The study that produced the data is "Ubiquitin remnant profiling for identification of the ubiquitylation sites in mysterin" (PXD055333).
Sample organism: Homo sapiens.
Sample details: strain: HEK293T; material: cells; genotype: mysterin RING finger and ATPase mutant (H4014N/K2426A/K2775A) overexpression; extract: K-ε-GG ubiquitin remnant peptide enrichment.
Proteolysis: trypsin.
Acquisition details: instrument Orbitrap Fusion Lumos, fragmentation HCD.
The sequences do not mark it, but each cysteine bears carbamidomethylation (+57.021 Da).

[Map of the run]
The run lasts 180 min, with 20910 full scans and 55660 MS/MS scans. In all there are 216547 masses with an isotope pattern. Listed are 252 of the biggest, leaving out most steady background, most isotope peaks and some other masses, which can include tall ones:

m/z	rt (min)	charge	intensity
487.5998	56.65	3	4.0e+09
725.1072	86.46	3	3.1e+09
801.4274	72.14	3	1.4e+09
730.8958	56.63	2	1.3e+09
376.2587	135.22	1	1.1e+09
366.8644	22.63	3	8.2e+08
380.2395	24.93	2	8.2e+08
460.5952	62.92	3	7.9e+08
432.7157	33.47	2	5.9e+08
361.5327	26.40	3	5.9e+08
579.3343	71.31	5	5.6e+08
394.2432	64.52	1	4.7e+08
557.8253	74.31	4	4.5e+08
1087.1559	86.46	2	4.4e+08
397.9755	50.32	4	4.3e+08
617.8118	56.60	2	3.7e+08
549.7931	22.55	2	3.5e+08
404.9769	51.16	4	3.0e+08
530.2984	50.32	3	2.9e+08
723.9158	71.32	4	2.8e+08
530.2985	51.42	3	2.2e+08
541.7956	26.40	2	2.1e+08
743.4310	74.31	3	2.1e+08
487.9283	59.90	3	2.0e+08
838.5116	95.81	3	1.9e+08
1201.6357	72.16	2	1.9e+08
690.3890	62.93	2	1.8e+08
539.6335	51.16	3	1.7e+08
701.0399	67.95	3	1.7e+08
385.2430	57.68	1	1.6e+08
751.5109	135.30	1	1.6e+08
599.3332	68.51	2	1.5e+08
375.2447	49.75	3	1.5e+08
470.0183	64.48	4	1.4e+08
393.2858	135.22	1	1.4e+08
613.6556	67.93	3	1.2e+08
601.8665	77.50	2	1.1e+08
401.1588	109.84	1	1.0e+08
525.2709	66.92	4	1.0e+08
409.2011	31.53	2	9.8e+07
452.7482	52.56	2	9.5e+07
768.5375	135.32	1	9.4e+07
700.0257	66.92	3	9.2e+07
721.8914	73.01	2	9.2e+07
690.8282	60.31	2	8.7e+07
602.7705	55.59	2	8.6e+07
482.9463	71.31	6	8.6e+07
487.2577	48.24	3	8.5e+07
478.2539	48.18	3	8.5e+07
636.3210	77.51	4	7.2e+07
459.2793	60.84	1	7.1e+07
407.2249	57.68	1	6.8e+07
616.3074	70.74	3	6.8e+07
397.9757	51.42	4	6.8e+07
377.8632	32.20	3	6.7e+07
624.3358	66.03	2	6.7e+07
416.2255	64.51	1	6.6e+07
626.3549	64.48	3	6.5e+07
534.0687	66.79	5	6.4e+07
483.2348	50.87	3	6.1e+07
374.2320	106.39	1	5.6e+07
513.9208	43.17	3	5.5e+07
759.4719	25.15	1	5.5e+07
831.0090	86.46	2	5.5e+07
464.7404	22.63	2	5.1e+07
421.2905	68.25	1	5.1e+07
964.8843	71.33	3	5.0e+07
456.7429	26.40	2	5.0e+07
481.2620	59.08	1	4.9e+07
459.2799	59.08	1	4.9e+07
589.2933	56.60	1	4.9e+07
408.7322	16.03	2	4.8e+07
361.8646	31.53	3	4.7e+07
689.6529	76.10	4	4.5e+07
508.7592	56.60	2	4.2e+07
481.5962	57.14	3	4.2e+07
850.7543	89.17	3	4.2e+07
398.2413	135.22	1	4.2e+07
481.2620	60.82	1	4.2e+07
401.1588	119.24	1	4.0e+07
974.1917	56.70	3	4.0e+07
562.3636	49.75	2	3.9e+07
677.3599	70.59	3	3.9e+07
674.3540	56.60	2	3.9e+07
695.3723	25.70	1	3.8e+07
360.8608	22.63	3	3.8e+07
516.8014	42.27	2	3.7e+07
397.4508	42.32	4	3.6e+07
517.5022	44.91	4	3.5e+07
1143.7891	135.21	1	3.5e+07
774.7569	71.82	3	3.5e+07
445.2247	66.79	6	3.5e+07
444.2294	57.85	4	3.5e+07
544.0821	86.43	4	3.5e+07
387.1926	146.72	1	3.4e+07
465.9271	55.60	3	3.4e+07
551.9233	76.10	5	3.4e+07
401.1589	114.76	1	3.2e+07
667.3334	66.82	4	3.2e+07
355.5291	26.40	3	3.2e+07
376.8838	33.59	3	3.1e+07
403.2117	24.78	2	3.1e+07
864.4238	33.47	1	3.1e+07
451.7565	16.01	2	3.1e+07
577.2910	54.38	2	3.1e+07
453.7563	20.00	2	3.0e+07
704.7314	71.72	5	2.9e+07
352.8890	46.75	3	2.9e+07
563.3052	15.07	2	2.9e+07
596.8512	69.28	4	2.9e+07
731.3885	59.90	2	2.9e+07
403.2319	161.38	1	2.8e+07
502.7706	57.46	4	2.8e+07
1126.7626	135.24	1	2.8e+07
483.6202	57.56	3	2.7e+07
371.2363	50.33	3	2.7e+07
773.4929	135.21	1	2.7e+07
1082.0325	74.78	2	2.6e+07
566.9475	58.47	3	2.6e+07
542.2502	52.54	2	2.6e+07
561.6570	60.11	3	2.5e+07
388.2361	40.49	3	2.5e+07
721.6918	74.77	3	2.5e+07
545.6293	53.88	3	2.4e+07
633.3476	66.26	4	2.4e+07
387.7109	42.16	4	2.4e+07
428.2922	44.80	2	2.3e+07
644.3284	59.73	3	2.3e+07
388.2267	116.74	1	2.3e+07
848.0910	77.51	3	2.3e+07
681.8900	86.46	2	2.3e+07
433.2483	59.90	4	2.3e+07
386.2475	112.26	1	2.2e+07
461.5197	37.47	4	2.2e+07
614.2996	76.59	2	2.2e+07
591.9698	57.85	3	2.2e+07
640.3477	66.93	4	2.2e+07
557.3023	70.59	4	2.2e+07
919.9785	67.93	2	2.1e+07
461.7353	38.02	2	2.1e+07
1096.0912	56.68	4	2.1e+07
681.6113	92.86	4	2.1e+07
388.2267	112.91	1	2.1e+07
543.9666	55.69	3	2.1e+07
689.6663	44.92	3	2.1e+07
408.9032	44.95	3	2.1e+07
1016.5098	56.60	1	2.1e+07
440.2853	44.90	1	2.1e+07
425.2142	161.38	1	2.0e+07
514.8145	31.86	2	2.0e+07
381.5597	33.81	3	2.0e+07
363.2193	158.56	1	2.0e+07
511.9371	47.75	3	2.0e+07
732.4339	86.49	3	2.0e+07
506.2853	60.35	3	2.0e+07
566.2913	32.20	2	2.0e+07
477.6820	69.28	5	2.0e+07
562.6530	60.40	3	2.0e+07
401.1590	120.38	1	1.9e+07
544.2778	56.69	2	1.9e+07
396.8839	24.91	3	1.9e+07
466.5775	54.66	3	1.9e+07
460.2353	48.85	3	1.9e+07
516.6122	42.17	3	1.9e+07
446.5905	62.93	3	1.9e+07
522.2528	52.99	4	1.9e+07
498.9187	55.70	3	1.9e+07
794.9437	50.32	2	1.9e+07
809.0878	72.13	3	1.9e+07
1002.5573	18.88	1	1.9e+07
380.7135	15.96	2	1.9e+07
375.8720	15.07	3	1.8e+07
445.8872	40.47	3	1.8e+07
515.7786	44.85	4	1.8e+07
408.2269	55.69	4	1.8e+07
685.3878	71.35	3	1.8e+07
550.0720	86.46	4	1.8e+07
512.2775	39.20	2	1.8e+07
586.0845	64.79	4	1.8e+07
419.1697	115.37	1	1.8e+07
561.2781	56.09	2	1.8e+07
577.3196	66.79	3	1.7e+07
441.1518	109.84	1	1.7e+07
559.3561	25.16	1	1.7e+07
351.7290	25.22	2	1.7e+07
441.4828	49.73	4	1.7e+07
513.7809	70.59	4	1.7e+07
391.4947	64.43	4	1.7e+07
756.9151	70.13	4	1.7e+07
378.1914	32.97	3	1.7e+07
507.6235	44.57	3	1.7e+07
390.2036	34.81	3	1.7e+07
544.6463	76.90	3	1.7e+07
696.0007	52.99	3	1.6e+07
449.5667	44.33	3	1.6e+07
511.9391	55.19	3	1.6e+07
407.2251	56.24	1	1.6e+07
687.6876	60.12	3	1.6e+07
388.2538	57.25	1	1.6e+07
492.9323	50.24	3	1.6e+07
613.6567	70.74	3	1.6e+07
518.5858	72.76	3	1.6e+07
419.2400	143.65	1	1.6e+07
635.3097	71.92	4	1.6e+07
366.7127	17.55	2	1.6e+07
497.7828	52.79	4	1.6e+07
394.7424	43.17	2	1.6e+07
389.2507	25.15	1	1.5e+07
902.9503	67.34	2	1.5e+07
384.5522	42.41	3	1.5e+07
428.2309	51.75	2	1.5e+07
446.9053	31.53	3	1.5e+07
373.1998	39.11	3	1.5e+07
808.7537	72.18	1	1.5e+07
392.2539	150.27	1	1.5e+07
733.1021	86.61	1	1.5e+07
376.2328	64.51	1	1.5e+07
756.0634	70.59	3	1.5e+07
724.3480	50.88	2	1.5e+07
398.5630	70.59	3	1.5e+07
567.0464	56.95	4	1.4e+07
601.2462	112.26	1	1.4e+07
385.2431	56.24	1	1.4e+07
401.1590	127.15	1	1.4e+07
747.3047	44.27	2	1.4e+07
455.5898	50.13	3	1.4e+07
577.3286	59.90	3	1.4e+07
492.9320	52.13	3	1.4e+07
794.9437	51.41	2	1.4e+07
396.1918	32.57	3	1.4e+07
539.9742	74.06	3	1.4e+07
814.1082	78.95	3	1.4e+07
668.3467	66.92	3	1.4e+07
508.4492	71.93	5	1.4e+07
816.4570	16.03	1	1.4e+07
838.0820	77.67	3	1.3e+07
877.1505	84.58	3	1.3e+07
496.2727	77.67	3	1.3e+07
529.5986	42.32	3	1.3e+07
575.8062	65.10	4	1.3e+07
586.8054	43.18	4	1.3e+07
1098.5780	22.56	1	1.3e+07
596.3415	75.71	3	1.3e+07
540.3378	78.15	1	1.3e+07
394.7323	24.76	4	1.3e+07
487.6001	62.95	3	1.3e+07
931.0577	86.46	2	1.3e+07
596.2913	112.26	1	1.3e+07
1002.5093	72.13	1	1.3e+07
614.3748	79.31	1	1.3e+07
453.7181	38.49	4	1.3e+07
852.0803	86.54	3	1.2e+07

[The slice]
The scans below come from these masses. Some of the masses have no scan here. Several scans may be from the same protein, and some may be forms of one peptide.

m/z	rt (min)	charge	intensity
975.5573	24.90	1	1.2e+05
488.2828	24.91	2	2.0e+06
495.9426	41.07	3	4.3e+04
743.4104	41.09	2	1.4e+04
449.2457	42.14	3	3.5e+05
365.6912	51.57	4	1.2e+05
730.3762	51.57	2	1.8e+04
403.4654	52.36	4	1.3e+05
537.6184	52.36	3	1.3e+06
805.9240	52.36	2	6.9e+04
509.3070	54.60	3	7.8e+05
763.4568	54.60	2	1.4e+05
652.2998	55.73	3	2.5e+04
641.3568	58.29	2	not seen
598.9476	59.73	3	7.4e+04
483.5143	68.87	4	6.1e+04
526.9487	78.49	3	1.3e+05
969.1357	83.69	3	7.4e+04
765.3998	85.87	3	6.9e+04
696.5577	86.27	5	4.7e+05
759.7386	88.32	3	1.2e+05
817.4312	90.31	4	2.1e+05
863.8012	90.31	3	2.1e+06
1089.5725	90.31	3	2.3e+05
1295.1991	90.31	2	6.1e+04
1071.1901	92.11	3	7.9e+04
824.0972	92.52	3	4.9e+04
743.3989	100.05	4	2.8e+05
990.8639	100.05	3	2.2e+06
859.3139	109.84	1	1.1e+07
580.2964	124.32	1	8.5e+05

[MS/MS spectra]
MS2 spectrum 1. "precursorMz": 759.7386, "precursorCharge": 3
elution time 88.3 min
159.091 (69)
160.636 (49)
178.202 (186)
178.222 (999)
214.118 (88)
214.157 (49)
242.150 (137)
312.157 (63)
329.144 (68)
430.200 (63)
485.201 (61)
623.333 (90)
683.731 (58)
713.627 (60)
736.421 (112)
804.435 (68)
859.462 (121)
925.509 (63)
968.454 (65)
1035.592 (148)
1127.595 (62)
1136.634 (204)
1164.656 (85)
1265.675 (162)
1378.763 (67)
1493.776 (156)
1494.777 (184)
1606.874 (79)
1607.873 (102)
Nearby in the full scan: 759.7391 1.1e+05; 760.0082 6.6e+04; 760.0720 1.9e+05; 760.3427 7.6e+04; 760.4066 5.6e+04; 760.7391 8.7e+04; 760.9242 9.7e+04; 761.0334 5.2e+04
Sequence: VNDTIQIDLETGK(gg)ITDFIK
Estimated probability: 99%
Identified fragments: 623.333 [y5], 736.421 [y6], 1035.592 [y8], 1136.634 [y9], 1265.675 [y10], 1378.763 [y11], 1493.776 [y12], 1606.874 [y13], 214.118 [b2], 329.144 [b3], 430.200 [b4], 859.462 [y14-NH3^2+], 1494.777 [y12 13C], 1607.873 [y13 13C]

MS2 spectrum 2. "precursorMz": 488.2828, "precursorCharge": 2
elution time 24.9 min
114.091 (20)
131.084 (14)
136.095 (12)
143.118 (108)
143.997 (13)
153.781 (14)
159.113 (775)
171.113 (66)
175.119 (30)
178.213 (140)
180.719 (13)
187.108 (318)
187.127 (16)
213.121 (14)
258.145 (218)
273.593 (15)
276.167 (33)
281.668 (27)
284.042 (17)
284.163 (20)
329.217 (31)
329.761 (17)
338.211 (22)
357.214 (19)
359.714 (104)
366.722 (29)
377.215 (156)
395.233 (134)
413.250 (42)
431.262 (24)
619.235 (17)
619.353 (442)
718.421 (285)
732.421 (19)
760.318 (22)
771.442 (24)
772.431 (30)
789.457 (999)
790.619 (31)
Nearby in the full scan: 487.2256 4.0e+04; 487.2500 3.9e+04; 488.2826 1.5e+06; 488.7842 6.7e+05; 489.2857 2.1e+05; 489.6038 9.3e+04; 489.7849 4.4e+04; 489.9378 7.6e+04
Sequence: SVAVK(gg)TTR
Estimated probability: 99%
Identified fragments: 175.119 [y1], 276.167 [y2], 377.215 [y3], 619.353 [y4], 718.421 [y5], 359.714 [y5^2+], 789.457 [y6], 395.233 [y6^2+], 187.108 [b2], 258.145 [b3], 357.214 [b4], 771.442 [y6-H2O], 772.431 [y6-NH3], 159.113 [a2], 329.217 [a4], 143.118 [internal VA-CO], 171.113 [internal VA], 413.250 [internal AVK(gg)]

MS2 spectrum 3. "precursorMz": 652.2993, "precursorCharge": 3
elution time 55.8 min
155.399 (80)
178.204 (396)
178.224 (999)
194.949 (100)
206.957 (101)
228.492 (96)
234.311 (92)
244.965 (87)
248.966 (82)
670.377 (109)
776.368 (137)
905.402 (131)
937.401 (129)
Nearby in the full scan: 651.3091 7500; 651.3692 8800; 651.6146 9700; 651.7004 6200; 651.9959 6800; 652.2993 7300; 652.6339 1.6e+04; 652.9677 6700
Sequence: TDK(gg)TM(ox)TELEIDMNQR
Estimated probability: 60%
Identified fragments: 776.368 [y6], 905.402 [y7], 937.401 [b7]

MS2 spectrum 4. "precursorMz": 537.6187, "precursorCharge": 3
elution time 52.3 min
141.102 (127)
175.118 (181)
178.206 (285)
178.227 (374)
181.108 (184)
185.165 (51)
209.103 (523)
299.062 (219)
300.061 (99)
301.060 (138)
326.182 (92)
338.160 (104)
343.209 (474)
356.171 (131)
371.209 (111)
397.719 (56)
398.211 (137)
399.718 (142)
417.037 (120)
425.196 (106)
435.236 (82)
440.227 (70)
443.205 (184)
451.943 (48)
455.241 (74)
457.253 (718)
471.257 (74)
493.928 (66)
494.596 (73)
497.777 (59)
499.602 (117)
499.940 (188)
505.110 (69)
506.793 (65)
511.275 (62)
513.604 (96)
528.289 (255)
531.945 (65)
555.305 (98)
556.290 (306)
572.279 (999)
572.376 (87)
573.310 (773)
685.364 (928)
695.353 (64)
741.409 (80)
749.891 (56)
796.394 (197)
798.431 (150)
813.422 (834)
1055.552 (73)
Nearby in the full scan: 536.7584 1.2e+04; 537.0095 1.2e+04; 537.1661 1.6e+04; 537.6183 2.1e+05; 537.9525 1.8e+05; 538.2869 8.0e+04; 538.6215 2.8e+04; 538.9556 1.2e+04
Sequence: HAFSLK(gg)QLDNPAR
Estimated probability: 99%
Identified fragments: 175.118 [y1], 343.209 [y3], 457.253 [y4], 572.279 [y5], 685.364 [y6], 813.422 [y7], 1055.552 [y8], 528.289 [y8^2+], 209.103 [b2], 356.171 [b3], 443.205 [b4], 556.290 [b5], 798.431 [b6], 399.718 [b6^2+], 326.182 [y3-NH3], 440.227 [y4-NH3], 796.394 [y7-NH3], 398.211 [y7-H2O^2+], 338.160 [b3-H2O], 425.196 [b4-H2O], 181.108 [a2], 531.945 [precursor-NH3^3+]

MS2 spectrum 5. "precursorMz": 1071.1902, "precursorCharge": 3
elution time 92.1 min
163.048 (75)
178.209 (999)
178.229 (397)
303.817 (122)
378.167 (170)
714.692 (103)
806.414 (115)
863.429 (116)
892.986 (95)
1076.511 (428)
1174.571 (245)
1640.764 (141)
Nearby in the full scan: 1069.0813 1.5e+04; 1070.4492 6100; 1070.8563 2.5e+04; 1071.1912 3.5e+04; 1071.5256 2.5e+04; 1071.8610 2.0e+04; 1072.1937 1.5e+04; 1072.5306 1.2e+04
Sequence: VDYIMQLPVPM(ox)DAALNK(gg)EELLEYEEK selected as M+1
Estimated probability: 45%
Runners-up: VDYIMQLPVPM(ox)DAALNKEELLEYEEK(gg) selected as M+1 (prob. 15%)
The site of the modification is ambiguous.
Identified fragments, assuming the first: 1076.511 [y17^2+], 1174.571 [y19^2+], 378.167 [b3], 863.429 [b7]

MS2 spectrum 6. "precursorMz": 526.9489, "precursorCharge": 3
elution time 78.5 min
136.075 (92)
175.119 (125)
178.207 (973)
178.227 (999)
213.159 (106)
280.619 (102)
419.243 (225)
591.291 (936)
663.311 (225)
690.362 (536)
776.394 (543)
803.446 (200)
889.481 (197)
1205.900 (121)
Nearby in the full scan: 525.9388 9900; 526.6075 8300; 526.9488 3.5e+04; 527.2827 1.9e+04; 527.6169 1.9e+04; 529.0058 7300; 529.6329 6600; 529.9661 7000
Sequence: TK(gg)GDFILVGDLMR
Estimated probability: 99%
Identified fragments: 175.119 [y1], 419.243 [y3], 591.291 [y5], 690.362 [y6], 803.446 [y7], 663.311 [b5], 776.394 [b6], 889.481 [b7], 213.159 [internal LV]

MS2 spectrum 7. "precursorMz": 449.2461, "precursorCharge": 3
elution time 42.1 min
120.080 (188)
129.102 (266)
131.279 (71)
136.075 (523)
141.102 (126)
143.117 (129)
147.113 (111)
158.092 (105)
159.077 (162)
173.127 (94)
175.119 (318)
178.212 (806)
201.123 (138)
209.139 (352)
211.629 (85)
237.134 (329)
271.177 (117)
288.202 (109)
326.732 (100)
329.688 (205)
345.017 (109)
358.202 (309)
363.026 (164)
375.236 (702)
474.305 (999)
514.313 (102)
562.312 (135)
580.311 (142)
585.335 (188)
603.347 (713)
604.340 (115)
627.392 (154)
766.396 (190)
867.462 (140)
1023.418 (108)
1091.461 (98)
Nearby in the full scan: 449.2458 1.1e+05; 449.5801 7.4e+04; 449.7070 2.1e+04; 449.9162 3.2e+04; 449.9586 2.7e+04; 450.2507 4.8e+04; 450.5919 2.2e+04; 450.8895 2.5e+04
Sequence: HVK(gg)TYEVSLR
Estimated probability: 99%
Identified fragments: 175.119 [y1], 288.202 [y2], 375.236 [y3], 474.305 [y4], 603.347 [y5], 766.396 [y6], 867.462 [y7], 237.134 [b2], 580.311 [b4], 158.092 [y1-NH3], 271.177 [y2-NH3], 358.202 [y3-NH3], 585.335 [y5-H2O], 562.312 [b4-H2O], 209.139 [a2], 173.127 [internal SL-CO], 201.123 [internal SL], 136.075 [immonium Y]

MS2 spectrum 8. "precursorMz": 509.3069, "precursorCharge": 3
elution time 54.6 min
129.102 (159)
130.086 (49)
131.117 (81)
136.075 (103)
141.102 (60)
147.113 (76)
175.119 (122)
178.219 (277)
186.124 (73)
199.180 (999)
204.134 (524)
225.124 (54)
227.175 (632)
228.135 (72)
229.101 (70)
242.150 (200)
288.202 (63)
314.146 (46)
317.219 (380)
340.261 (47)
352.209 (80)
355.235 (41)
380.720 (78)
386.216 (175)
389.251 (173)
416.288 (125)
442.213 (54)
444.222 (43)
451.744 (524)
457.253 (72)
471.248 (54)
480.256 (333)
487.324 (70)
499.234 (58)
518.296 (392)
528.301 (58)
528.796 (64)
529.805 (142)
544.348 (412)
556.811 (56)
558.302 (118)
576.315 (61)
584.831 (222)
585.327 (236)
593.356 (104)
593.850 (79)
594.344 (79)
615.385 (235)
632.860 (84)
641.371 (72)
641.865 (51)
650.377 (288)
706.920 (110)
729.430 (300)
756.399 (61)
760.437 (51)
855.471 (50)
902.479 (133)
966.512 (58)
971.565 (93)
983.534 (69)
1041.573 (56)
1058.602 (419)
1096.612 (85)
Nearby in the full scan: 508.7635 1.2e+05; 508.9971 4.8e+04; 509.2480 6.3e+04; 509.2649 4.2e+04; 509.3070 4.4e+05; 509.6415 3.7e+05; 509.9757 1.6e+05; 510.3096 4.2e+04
Sequence: ILLQSK(gg)NAGAVIGK
Estimated probability: 99%
Identified fragments: 147.113 [y1], 204.134 [y2], 317.219 [y3], 416.288 [y4], 487.324 [y5], 544.348 [y6], 615.385 [y7], 729.430 [y8], 971.565 [y9], 1058.602 [y10], 529.805 [y10^2+], 650.377 [y12^2+], 706.920 [y13^2+], 227.175 [b2], 340.261 [b3], 129.102 [y1-H2O], 130.086 [y1-NH3], 186.124 [y2-H2O], 1041.573 [y10-NH3], 584.831 [y11-H2O^2+], 585.327 [y11-NH3^2+], 641.371 [y12-H2O^2+], 641.865 [y12-NH3^2+], 199.180 [a2], 228.135 [internal GAV], 242.150 [internal LQ], 314.146 [internal NAGA], 355.235 [internal LLQ], 444.222 [internal SK(gg)N]

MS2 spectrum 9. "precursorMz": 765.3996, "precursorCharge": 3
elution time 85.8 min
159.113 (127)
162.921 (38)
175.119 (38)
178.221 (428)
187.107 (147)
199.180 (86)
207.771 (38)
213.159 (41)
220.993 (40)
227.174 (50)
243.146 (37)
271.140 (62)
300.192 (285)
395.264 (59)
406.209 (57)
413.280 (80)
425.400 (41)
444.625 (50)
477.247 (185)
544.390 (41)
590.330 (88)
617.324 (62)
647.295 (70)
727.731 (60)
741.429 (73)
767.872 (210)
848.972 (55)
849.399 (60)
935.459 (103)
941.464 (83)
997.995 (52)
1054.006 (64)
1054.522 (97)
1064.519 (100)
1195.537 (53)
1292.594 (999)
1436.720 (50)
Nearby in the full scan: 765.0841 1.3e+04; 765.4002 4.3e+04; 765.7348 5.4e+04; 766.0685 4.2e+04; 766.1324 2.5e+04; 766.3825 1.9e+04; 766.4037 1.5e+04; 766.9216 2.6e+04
Sequence: SVLLLAYK(gg)PMEGNFEEIAR
Estimated probability: 99%
Identified fragments: 175.119 [y1], 617.324 [y5], 935.459 [y8], 1064.519 [y9], 1195.537 [y10], 1292.594 [y11], 767.872 [y12^2+], 849.399 [y13^2+], 941.464 [y15^2+], 997.995 [y16^2+], 187.107 [b2], 300.192 [b3], 413.280 [b4], 395.264 [b4-H2O], 159.113 [a2], 199.180 [internal LL-CO], 213.159 [internal VL], 227.174 [internal LL], 406.209 [internal YK(gg)], 477.247 [internal AYK(gg)], 590.330 [internal LAYK(gg)]

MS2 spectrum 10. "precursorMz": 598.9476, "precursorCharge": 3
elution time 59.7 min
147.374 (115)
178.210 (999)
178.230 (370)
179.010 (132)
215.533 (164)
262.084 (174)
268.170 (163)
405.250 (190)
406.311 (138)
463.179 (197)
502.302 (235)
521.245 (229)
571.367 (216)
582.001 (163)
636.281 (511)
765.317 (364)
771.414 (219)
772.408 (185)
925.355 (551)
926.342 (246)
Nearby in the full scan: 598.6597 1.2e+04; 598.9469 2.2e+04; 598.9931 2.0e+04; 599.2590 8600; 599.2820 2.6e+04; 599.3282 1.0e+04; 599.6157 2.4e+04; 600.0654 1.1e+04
Sequence: AK(gg)WTIGVCEDSVCR
Estimated probability: 90%
Identified fragments: 521.245 [y4], 636.281 [y5], 765.317 [y6], 925.355 [y7], 463.179 [y7^2+], 771.414 [b6]

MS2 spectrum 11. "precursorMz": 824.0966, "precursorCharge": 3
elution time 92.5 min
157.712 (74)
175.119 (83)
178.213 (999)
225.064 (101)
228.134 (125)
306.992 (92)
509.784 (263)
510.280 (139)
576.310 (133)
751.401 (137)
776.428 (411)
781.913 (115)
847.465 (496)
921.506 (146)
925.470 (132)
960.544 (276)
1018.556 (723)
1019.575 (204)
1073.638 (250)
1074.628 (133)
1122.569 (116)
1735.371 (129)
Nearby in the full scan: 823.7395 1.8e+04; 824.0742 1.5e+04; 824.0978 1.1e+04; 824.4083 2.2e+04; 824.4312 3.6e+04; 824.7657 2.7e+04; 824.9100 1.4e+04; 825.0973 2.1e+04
Sequence: GAVYSMVEFNGK(gg)LLASINSTVR
Estimated probability: 90%
Identified fragments: 175.119 [y1], 576.310 [y5], 776.428 [y7], 847.465 [y8], 960.544 [y9], 1073.638 [y10], 228.134 [b3]

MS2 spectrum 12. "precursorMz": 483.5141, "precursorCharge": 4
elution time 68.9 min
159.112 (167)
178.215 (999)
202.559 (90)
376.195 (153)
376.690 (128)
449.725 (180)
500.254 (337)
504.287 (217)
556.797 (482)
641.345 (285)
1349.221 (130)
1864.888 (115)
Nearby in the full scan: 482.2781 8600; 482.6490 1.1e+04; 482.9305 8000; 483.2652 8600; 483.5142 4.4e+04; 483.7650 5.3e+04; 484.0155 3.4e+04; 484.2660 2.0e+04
Sequence: TTLLNYILTEQHSK(gg)R
Estimated probability: 90%
Identified fragments: 504.287 [y3], 641.345 [y4], 449.725 [y6^2+], 500.254 [y7^2+], 556.797 [y8^2+], 376.195 [y5-H2O^2+], 376.690 [y5-NH3^2+]

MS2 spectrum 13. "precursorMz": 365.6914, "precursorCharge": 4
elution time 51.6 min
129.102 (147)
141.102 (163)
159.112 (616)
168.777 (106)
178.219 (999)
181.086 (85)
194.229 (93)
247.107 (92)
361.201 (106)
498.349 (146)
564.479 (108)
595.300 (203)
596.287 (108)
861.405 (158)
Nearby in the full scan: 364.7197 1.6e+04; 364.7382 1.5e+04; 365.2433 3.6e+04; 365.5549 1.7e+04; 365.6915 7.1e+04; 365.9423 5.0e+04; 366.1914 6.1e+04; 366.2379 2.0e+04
Sequence: SVGK(gg)IEHSFWR
Estimated probability: 90%
Identified fragments: 361.201 [y2], 595.300 [y4], 861.405 [y6], 159.112 [a2]

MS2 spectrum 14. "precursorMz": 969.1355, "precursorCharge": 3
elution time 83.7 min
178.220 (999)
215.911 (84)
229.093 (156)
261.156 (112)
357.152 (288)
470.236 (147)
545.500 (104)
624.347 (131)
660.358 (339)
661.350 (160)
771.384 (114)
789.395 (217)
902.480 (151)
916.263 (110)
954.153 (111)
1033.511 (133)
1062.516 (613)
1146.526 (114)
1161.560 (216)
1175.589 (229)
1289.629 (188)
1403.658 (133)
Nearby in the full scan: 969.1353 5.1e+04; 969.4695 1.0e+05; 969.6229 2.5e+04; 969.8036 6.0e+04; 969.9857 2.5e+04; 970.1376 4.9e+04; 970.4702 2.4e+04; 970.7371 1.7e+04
Sequence: NNQLDPTSK(gg)EDFLNICIEPDTISK
Estimated probability: 90%
Identified fragments: 660.358 [y6], 789.395 [y7], 902.480 [y8], 1062.516 [y9], 1175.589 [y10], 1289.629 [y11], 229.093 [b2], 357.152 [b3], 470.236 [b4], 771.384 [y7-H2O]

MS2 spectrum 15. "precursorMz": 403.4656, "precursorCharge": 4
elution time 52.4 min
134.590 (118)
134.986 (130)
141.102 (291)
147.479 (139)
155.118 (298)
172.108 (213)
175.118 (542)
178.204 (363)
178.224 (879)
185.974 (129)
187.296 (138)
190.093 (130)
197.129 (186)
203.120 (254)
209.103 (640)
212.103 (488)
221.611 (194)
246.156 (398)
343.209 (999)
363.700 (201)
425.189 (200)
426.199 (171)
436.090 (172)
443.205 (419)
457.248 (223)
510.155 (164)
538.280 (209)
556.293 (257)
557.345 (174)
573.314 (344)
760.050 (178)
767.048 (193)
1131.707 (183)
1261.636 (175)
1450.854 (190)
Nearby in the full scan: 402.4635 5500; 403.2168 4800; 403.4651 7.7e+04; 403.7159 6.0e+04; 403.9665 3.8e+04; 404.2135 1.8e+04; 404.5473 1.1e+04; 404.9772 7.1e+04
Same neutral mass as scan 4, in a different charge state and at about the same time. The peaks in common include scan 4's b2, b4, b5, y1, y3 and y4.
Sequence: HAFSLK(gg)QLDNPAR
Estimated probability: 99%
Identified fragments: 175.118 [y1], 246.156 [y2], 343.209 [y3], 172.108 [y3^2+], 457.248 [y4], 209.103 [b2], 443.205 [b4], 556.293 [b5], 425.189 [b4-H2O], 538.280 [b5-H2O], 212.103 [internal NP]

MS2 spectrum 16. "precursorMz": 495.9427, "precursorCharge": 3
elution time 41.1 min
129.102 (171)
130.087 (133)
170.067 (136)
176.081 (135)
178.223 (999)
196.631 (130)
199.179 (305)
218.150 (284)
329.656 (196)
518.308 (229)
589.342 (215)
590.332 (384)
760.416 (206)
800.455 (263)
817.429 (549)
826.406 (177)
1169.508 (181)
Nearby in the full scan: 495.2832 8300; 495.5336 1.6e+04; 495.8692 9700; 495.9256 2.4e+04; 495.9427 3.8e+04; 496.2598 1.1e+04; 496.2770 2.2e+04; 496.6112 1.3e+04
Sequence: ILQNSLGGNAK(gg)TR
Estimated probability: 90%
Identified fragments: 518.308 [y3], 589.342 [y4], 760.416 [y6], 817.429 [y7], 199.179 [a2]

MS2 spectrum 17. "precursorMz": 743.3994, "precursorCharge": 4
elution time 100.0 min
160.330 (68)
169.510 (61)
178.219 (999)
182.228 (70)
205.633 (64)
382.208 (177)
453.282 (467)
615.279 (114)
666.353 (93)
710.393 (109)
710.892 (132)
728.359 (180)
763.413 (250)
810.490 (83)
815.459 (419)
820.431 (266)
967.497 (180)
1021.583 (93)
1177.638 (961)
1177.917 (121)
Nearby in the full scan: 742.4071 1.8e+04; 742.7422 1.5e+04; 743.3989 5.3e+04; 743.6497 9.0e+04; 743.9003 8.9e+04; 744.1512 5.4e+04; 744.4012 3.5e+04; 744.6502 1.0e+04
Sequence: IGEWELIQESGVPLK(gg)PLFGPGYTGIR
Estimated probability: 90%
Identified fragments: 666.353 [y6], 763.413 [y7], 382.208 [y7^2+], 820.431 [y8], 967.497 [y9], 1177.638 [y11], 710.393 [y12^2+], 815.459 [y14^2+], 615.279 [b5], 728.359 [b6], 453.282 [internal PLK(gg)], 810.490 [internal PLK(gg)PLF], 710.892 [y12^2+ 13C]

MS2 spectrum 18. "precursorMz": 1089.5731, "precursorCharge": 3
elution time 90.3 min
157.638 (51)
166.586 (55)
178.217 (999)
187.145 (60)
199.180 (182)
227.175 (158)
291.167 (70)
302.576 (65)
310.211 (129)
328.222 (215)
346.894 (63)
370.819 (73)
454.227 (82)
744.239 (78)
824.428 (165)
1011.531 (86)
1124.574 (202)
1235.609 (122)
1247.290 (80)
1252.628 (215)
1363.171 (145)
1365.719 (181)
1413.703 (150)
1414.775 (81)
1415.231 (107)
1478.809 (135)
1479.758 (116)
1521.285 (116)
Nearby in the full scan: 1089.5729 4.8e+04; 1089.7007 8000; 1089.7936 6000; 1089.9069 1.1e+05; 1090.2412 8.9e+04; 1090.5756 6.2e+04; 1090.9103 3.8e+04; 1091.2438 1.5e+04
Sequence: IITITGTQDQIQNAQYLLQNSVK(gg)QYSGK
Estimated probability: 90%
Identified fragments: 291.167 [y3], 454.227 [y4], 824.428 [y6], 1124.574 [y9], 1252.628 [y10], 1365.719 [y11], 1478.809 [y12], 1363.171 [y23^2+], 1413.703 [y24^2+], 227.175 [b2], 328.222 [b3], 1235.609 [y10-NH3], 310.211 [b3-H2O], 1479.758 [b14-H2O], 199.180 [a2]

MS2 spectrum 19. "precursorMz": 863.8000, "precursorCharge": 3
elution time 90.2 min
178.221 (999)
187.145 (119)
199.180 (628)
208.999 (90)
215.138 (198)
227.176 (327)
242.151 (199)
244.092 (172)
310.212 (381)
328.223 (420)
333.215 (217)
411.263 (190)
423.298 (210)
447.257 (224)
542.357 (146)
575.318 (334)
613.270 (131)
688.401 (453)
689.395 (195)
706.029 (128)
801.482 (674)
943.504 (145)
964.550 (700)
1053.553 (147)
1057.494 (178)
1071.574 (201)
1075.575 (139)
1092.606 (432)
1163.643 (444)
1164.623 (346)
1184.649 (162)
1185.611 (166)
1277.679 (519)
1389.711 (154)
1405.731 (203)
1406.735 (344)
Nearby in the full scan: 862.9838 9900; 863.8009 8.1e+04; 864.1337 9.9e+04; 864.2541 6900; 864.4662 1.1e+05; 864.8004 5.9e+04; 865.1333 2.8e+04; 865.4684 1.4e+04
Compared with scan 18, the neutral mass is about 677.32 Da lighter. The peaks in common include scan 18's b2 and b3. Shifted by that mass: scan 18's y9 to 447.257 (y4 here), y10 to 575.318 (y5 here), y11 to 688.401 (y6 here), y12 to 801.482 (y7 here).
Sequence: IITITGTQDQIQNAQYLLQNSVK
Estimated probability: 99%
Identified fragments: 333.215 [y3], 447.257 [y4], 575.318 [y5], 688.401 [y6], 801.482 [y7], 964.550 [y8], 1092.606 [y9], 1163.643 [y10], 1277.679 [y11], 1405.731 [y12], 227.176 [b2], 328.223 [b3], 542.357 [b5], 943.504 [b9], 1071.574 [b10], 1184.649 [b11], 1075.575 [y9-NH3], 310.212 [b3-H2O], 423.298 [b4-H2O], 1053.553 [b10-H2O], 199.180 [a2], 187.145 [internal IT-CO], 215.138 [internal IT], 242.151 [internal QI], 244.092 [internal QD], 1406.735 [y12 13C]

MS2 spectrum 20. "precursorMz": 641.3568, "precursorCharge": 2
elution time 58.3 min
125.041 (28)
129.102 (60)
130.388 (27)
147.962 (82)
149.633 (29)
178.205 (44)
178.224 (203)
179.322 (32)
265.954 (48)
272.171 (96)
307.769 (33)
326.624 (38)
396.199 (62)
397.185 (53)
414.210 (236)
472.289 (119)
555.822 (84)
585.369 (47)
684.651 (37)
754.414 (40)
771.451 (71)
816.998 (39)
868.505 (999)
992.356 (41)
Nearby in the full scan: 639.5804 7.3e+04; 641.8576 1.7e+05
Sequence: GNK(gg)PWISLPR
Estimated probability: 99%
Identified fragments: 272.171 [y2], 472.289 [y4], 585.369 [y5], 771.451 [y6], 868.505 [y7], 555.822 [y8^2+], 414.210 [b3], 754.414 [y6-NH3], 396.199 [b3-H2O], 397.185 [b3-NH3]

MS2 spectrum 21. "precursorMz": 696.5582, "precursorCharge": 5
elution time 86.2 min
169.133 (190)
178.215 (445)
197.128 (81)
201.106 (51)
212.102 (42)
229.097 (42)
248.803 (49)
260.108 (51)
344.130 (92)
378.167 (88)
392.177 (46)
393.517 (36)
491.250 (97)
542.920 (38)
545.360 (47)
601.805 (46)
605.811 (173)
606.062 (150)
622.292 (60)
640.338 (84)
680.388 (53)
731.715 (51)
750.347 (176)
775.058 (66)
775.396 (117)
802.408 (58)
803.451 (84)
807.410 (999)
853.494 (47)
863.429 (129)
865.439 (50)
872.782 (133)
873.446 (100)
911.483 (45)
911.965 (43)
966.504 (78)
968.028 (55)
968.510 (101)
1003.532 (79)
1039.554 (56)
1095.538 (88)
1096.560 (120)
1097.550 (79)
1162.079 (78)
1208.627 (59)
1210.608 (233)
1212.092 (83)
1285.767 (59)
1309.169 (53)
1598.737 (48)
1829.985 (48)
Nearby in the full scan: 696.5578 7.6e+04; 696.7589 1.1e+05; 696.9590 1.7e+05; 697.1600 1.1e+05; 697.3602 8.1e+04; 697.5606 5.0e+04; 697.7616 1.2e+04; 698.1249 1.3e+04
Sequence: VDYIMQLPVPMDAALNKEELLEYEEKK(gg)R
Estimated probability: 55%
Runners-up: VDYIMQLPVPMDAALNKEELLEYEEK(gg)KR (prob. 45%)
The site of the modification is ambiguous.
Identified fragments, assuming the first: 545.360 [y3], 803.451 [y5], 966.504 [y6], 1095.538 [y7], 1208.627 [y8], 911.483 [y13^2+], 968.028 [y14^2+], 1003.532 [y15^2+], 1096.560 [y17^2+], 1162.079 [y18^2+], 775.058 [y18^3+], 1210.608 [y19^2+], 807.410 [y19^3+], 872.782 [y21^3+], 378.167 [b3], 491.250 [b4], 622.292 [b5], 750.347 [b6], 863.429 [b7], 169.133 [internal PV-CO], 197.128 [internal PV], 260.108 [internal MQ], 344.130 [internal PMD], 775.396 [y18^3+ 13C]

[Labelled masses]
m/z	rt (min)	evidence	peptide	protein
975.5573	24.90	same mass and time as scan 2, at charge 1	SVAVK(gg)TTR	USP5
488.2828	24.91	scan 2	SVAVK(gg)TTR	USP5
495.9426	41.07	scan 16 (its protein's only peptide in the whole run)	ILQNSLGGNAK(gg)TR	CENPE (rests on one peptide)
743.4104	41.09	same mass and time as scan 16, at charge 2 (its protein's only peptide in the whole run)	ILQNSLGGNAK(gg)TR	CENPE (rests on one peptide)
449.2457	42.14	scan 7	HVK(gg)TYEVSLR	DDB1
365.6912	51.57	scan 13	SVGK(gg)IEHSFWR	DDB1
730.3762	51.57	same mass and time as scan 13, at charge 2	SVGK(gg)IEHSFWR	DDB1
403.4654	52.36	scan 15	HAFSLK(gg)QLDNPAR	USP5
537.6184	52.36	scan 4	HAFSLK(gg)QLDNPAR	USP5
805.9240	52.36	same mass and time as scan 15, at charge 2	HAFSLK(gg)QLDNPAR	USP5
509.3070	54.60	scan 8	ILLQSK(gg)NAGAVIGK	HNRNPK
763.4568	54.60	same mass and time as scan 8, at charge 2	ILLQSK(gg)NAGAVIGK	HNRNPK
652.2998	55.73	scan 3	TDK(gg)TM(ox)TELEIDMNQR (uncertain)	USP5, if the peptide is right
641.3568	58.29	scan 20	GNK(gg)PWISLPR	RPS4X (or a close relative)
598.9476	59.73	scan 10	AK(gg)WTIGVCEDSVCR	TRIM27
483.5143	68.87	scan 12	TTLLNYILTEQHSK(gg)R	ZNG1A (or a close relative)
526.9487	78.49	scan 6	TK(gg)GDFILVGDLMR	DDB1
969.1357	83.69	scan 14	NNQLDPTSK(gg)EDFLNICIEPDTISK	AGK
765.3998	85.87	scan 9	SVLLLAYK(gg)PMEGNFEEIAR	DDB1
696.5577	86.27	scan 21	VDYIMQLPVPMDAALNKEELLEYEEKK(gg)R (site uncertain)	USP5
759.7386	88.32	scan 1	VNDTIQIDLETGK(gg)ITDFIK	RPS4X
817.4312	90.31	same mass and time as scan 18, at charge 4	IITITGTQDQIQNAQYLLQNSVK(gg)QYSGK	HNRNPK
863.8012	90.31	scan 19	IITITGTQDQIQNAQYLLQNSVK	HNRNPK
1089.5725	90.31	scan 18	IITITGTQDQIQNAQYLLQNSVK(gg)QYSGK	HNRNPK
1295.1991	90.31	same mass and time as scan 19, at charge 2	IITITGTQDQIQNAQYLLQNSVK	HNRNPK
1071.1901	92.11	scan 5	VDYIMQLPVPM(ox)DAALNK(gg)EELLEYEEK selected as M+1 (only a guess)	USP5, if the peptide is right
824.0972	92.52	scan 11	GAVYSMVEFNGK(gg)LLASINSTVR	DDB1
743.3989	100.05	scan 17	IGEWELIQESGVPLK(gg)PLFGPGYTGIR	USP5
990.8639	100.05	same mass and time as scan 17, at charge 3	IGEWELIQESGVPLK(gg)PLFGPGYTGIR	USP5
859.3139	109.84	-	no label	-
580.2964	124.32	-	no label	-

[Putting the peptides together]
- Scans 1 and 20: 2 peptides of Small ribosomal subunit protein eS4, X isoform (RPS4X, P62701). These scans cover residues 156-174 and 231-240 of its 263 residues. 1 of the peptides could also come from a close relative.
- Scans 2, 4, 15, 17 and 21: 4 peptides of Ubiquitin carboxyl-terminal hydrolase 5 (USP5, P45974). These scans cover residues 179-191, 304-329, 483-510 and 554-561 of its 858 residues. Scans 3 and 5 may belong here too.
- Scans 6, 7, 9, 11 and 13: 5 peptides of DNA damage-binding protein 1 (DDB1, Q16531). These scans cover residues 189-198, 868-889, 916-947 and 1064-1074 of its 1140 residues.
- Scans 8, 18 and 19: 3 peptides of Heterogeneous nuclear ribonucleoprotein K (HNRNPK, P61978). These scans cover residues 47-60 and 434-461 of its 463 residues.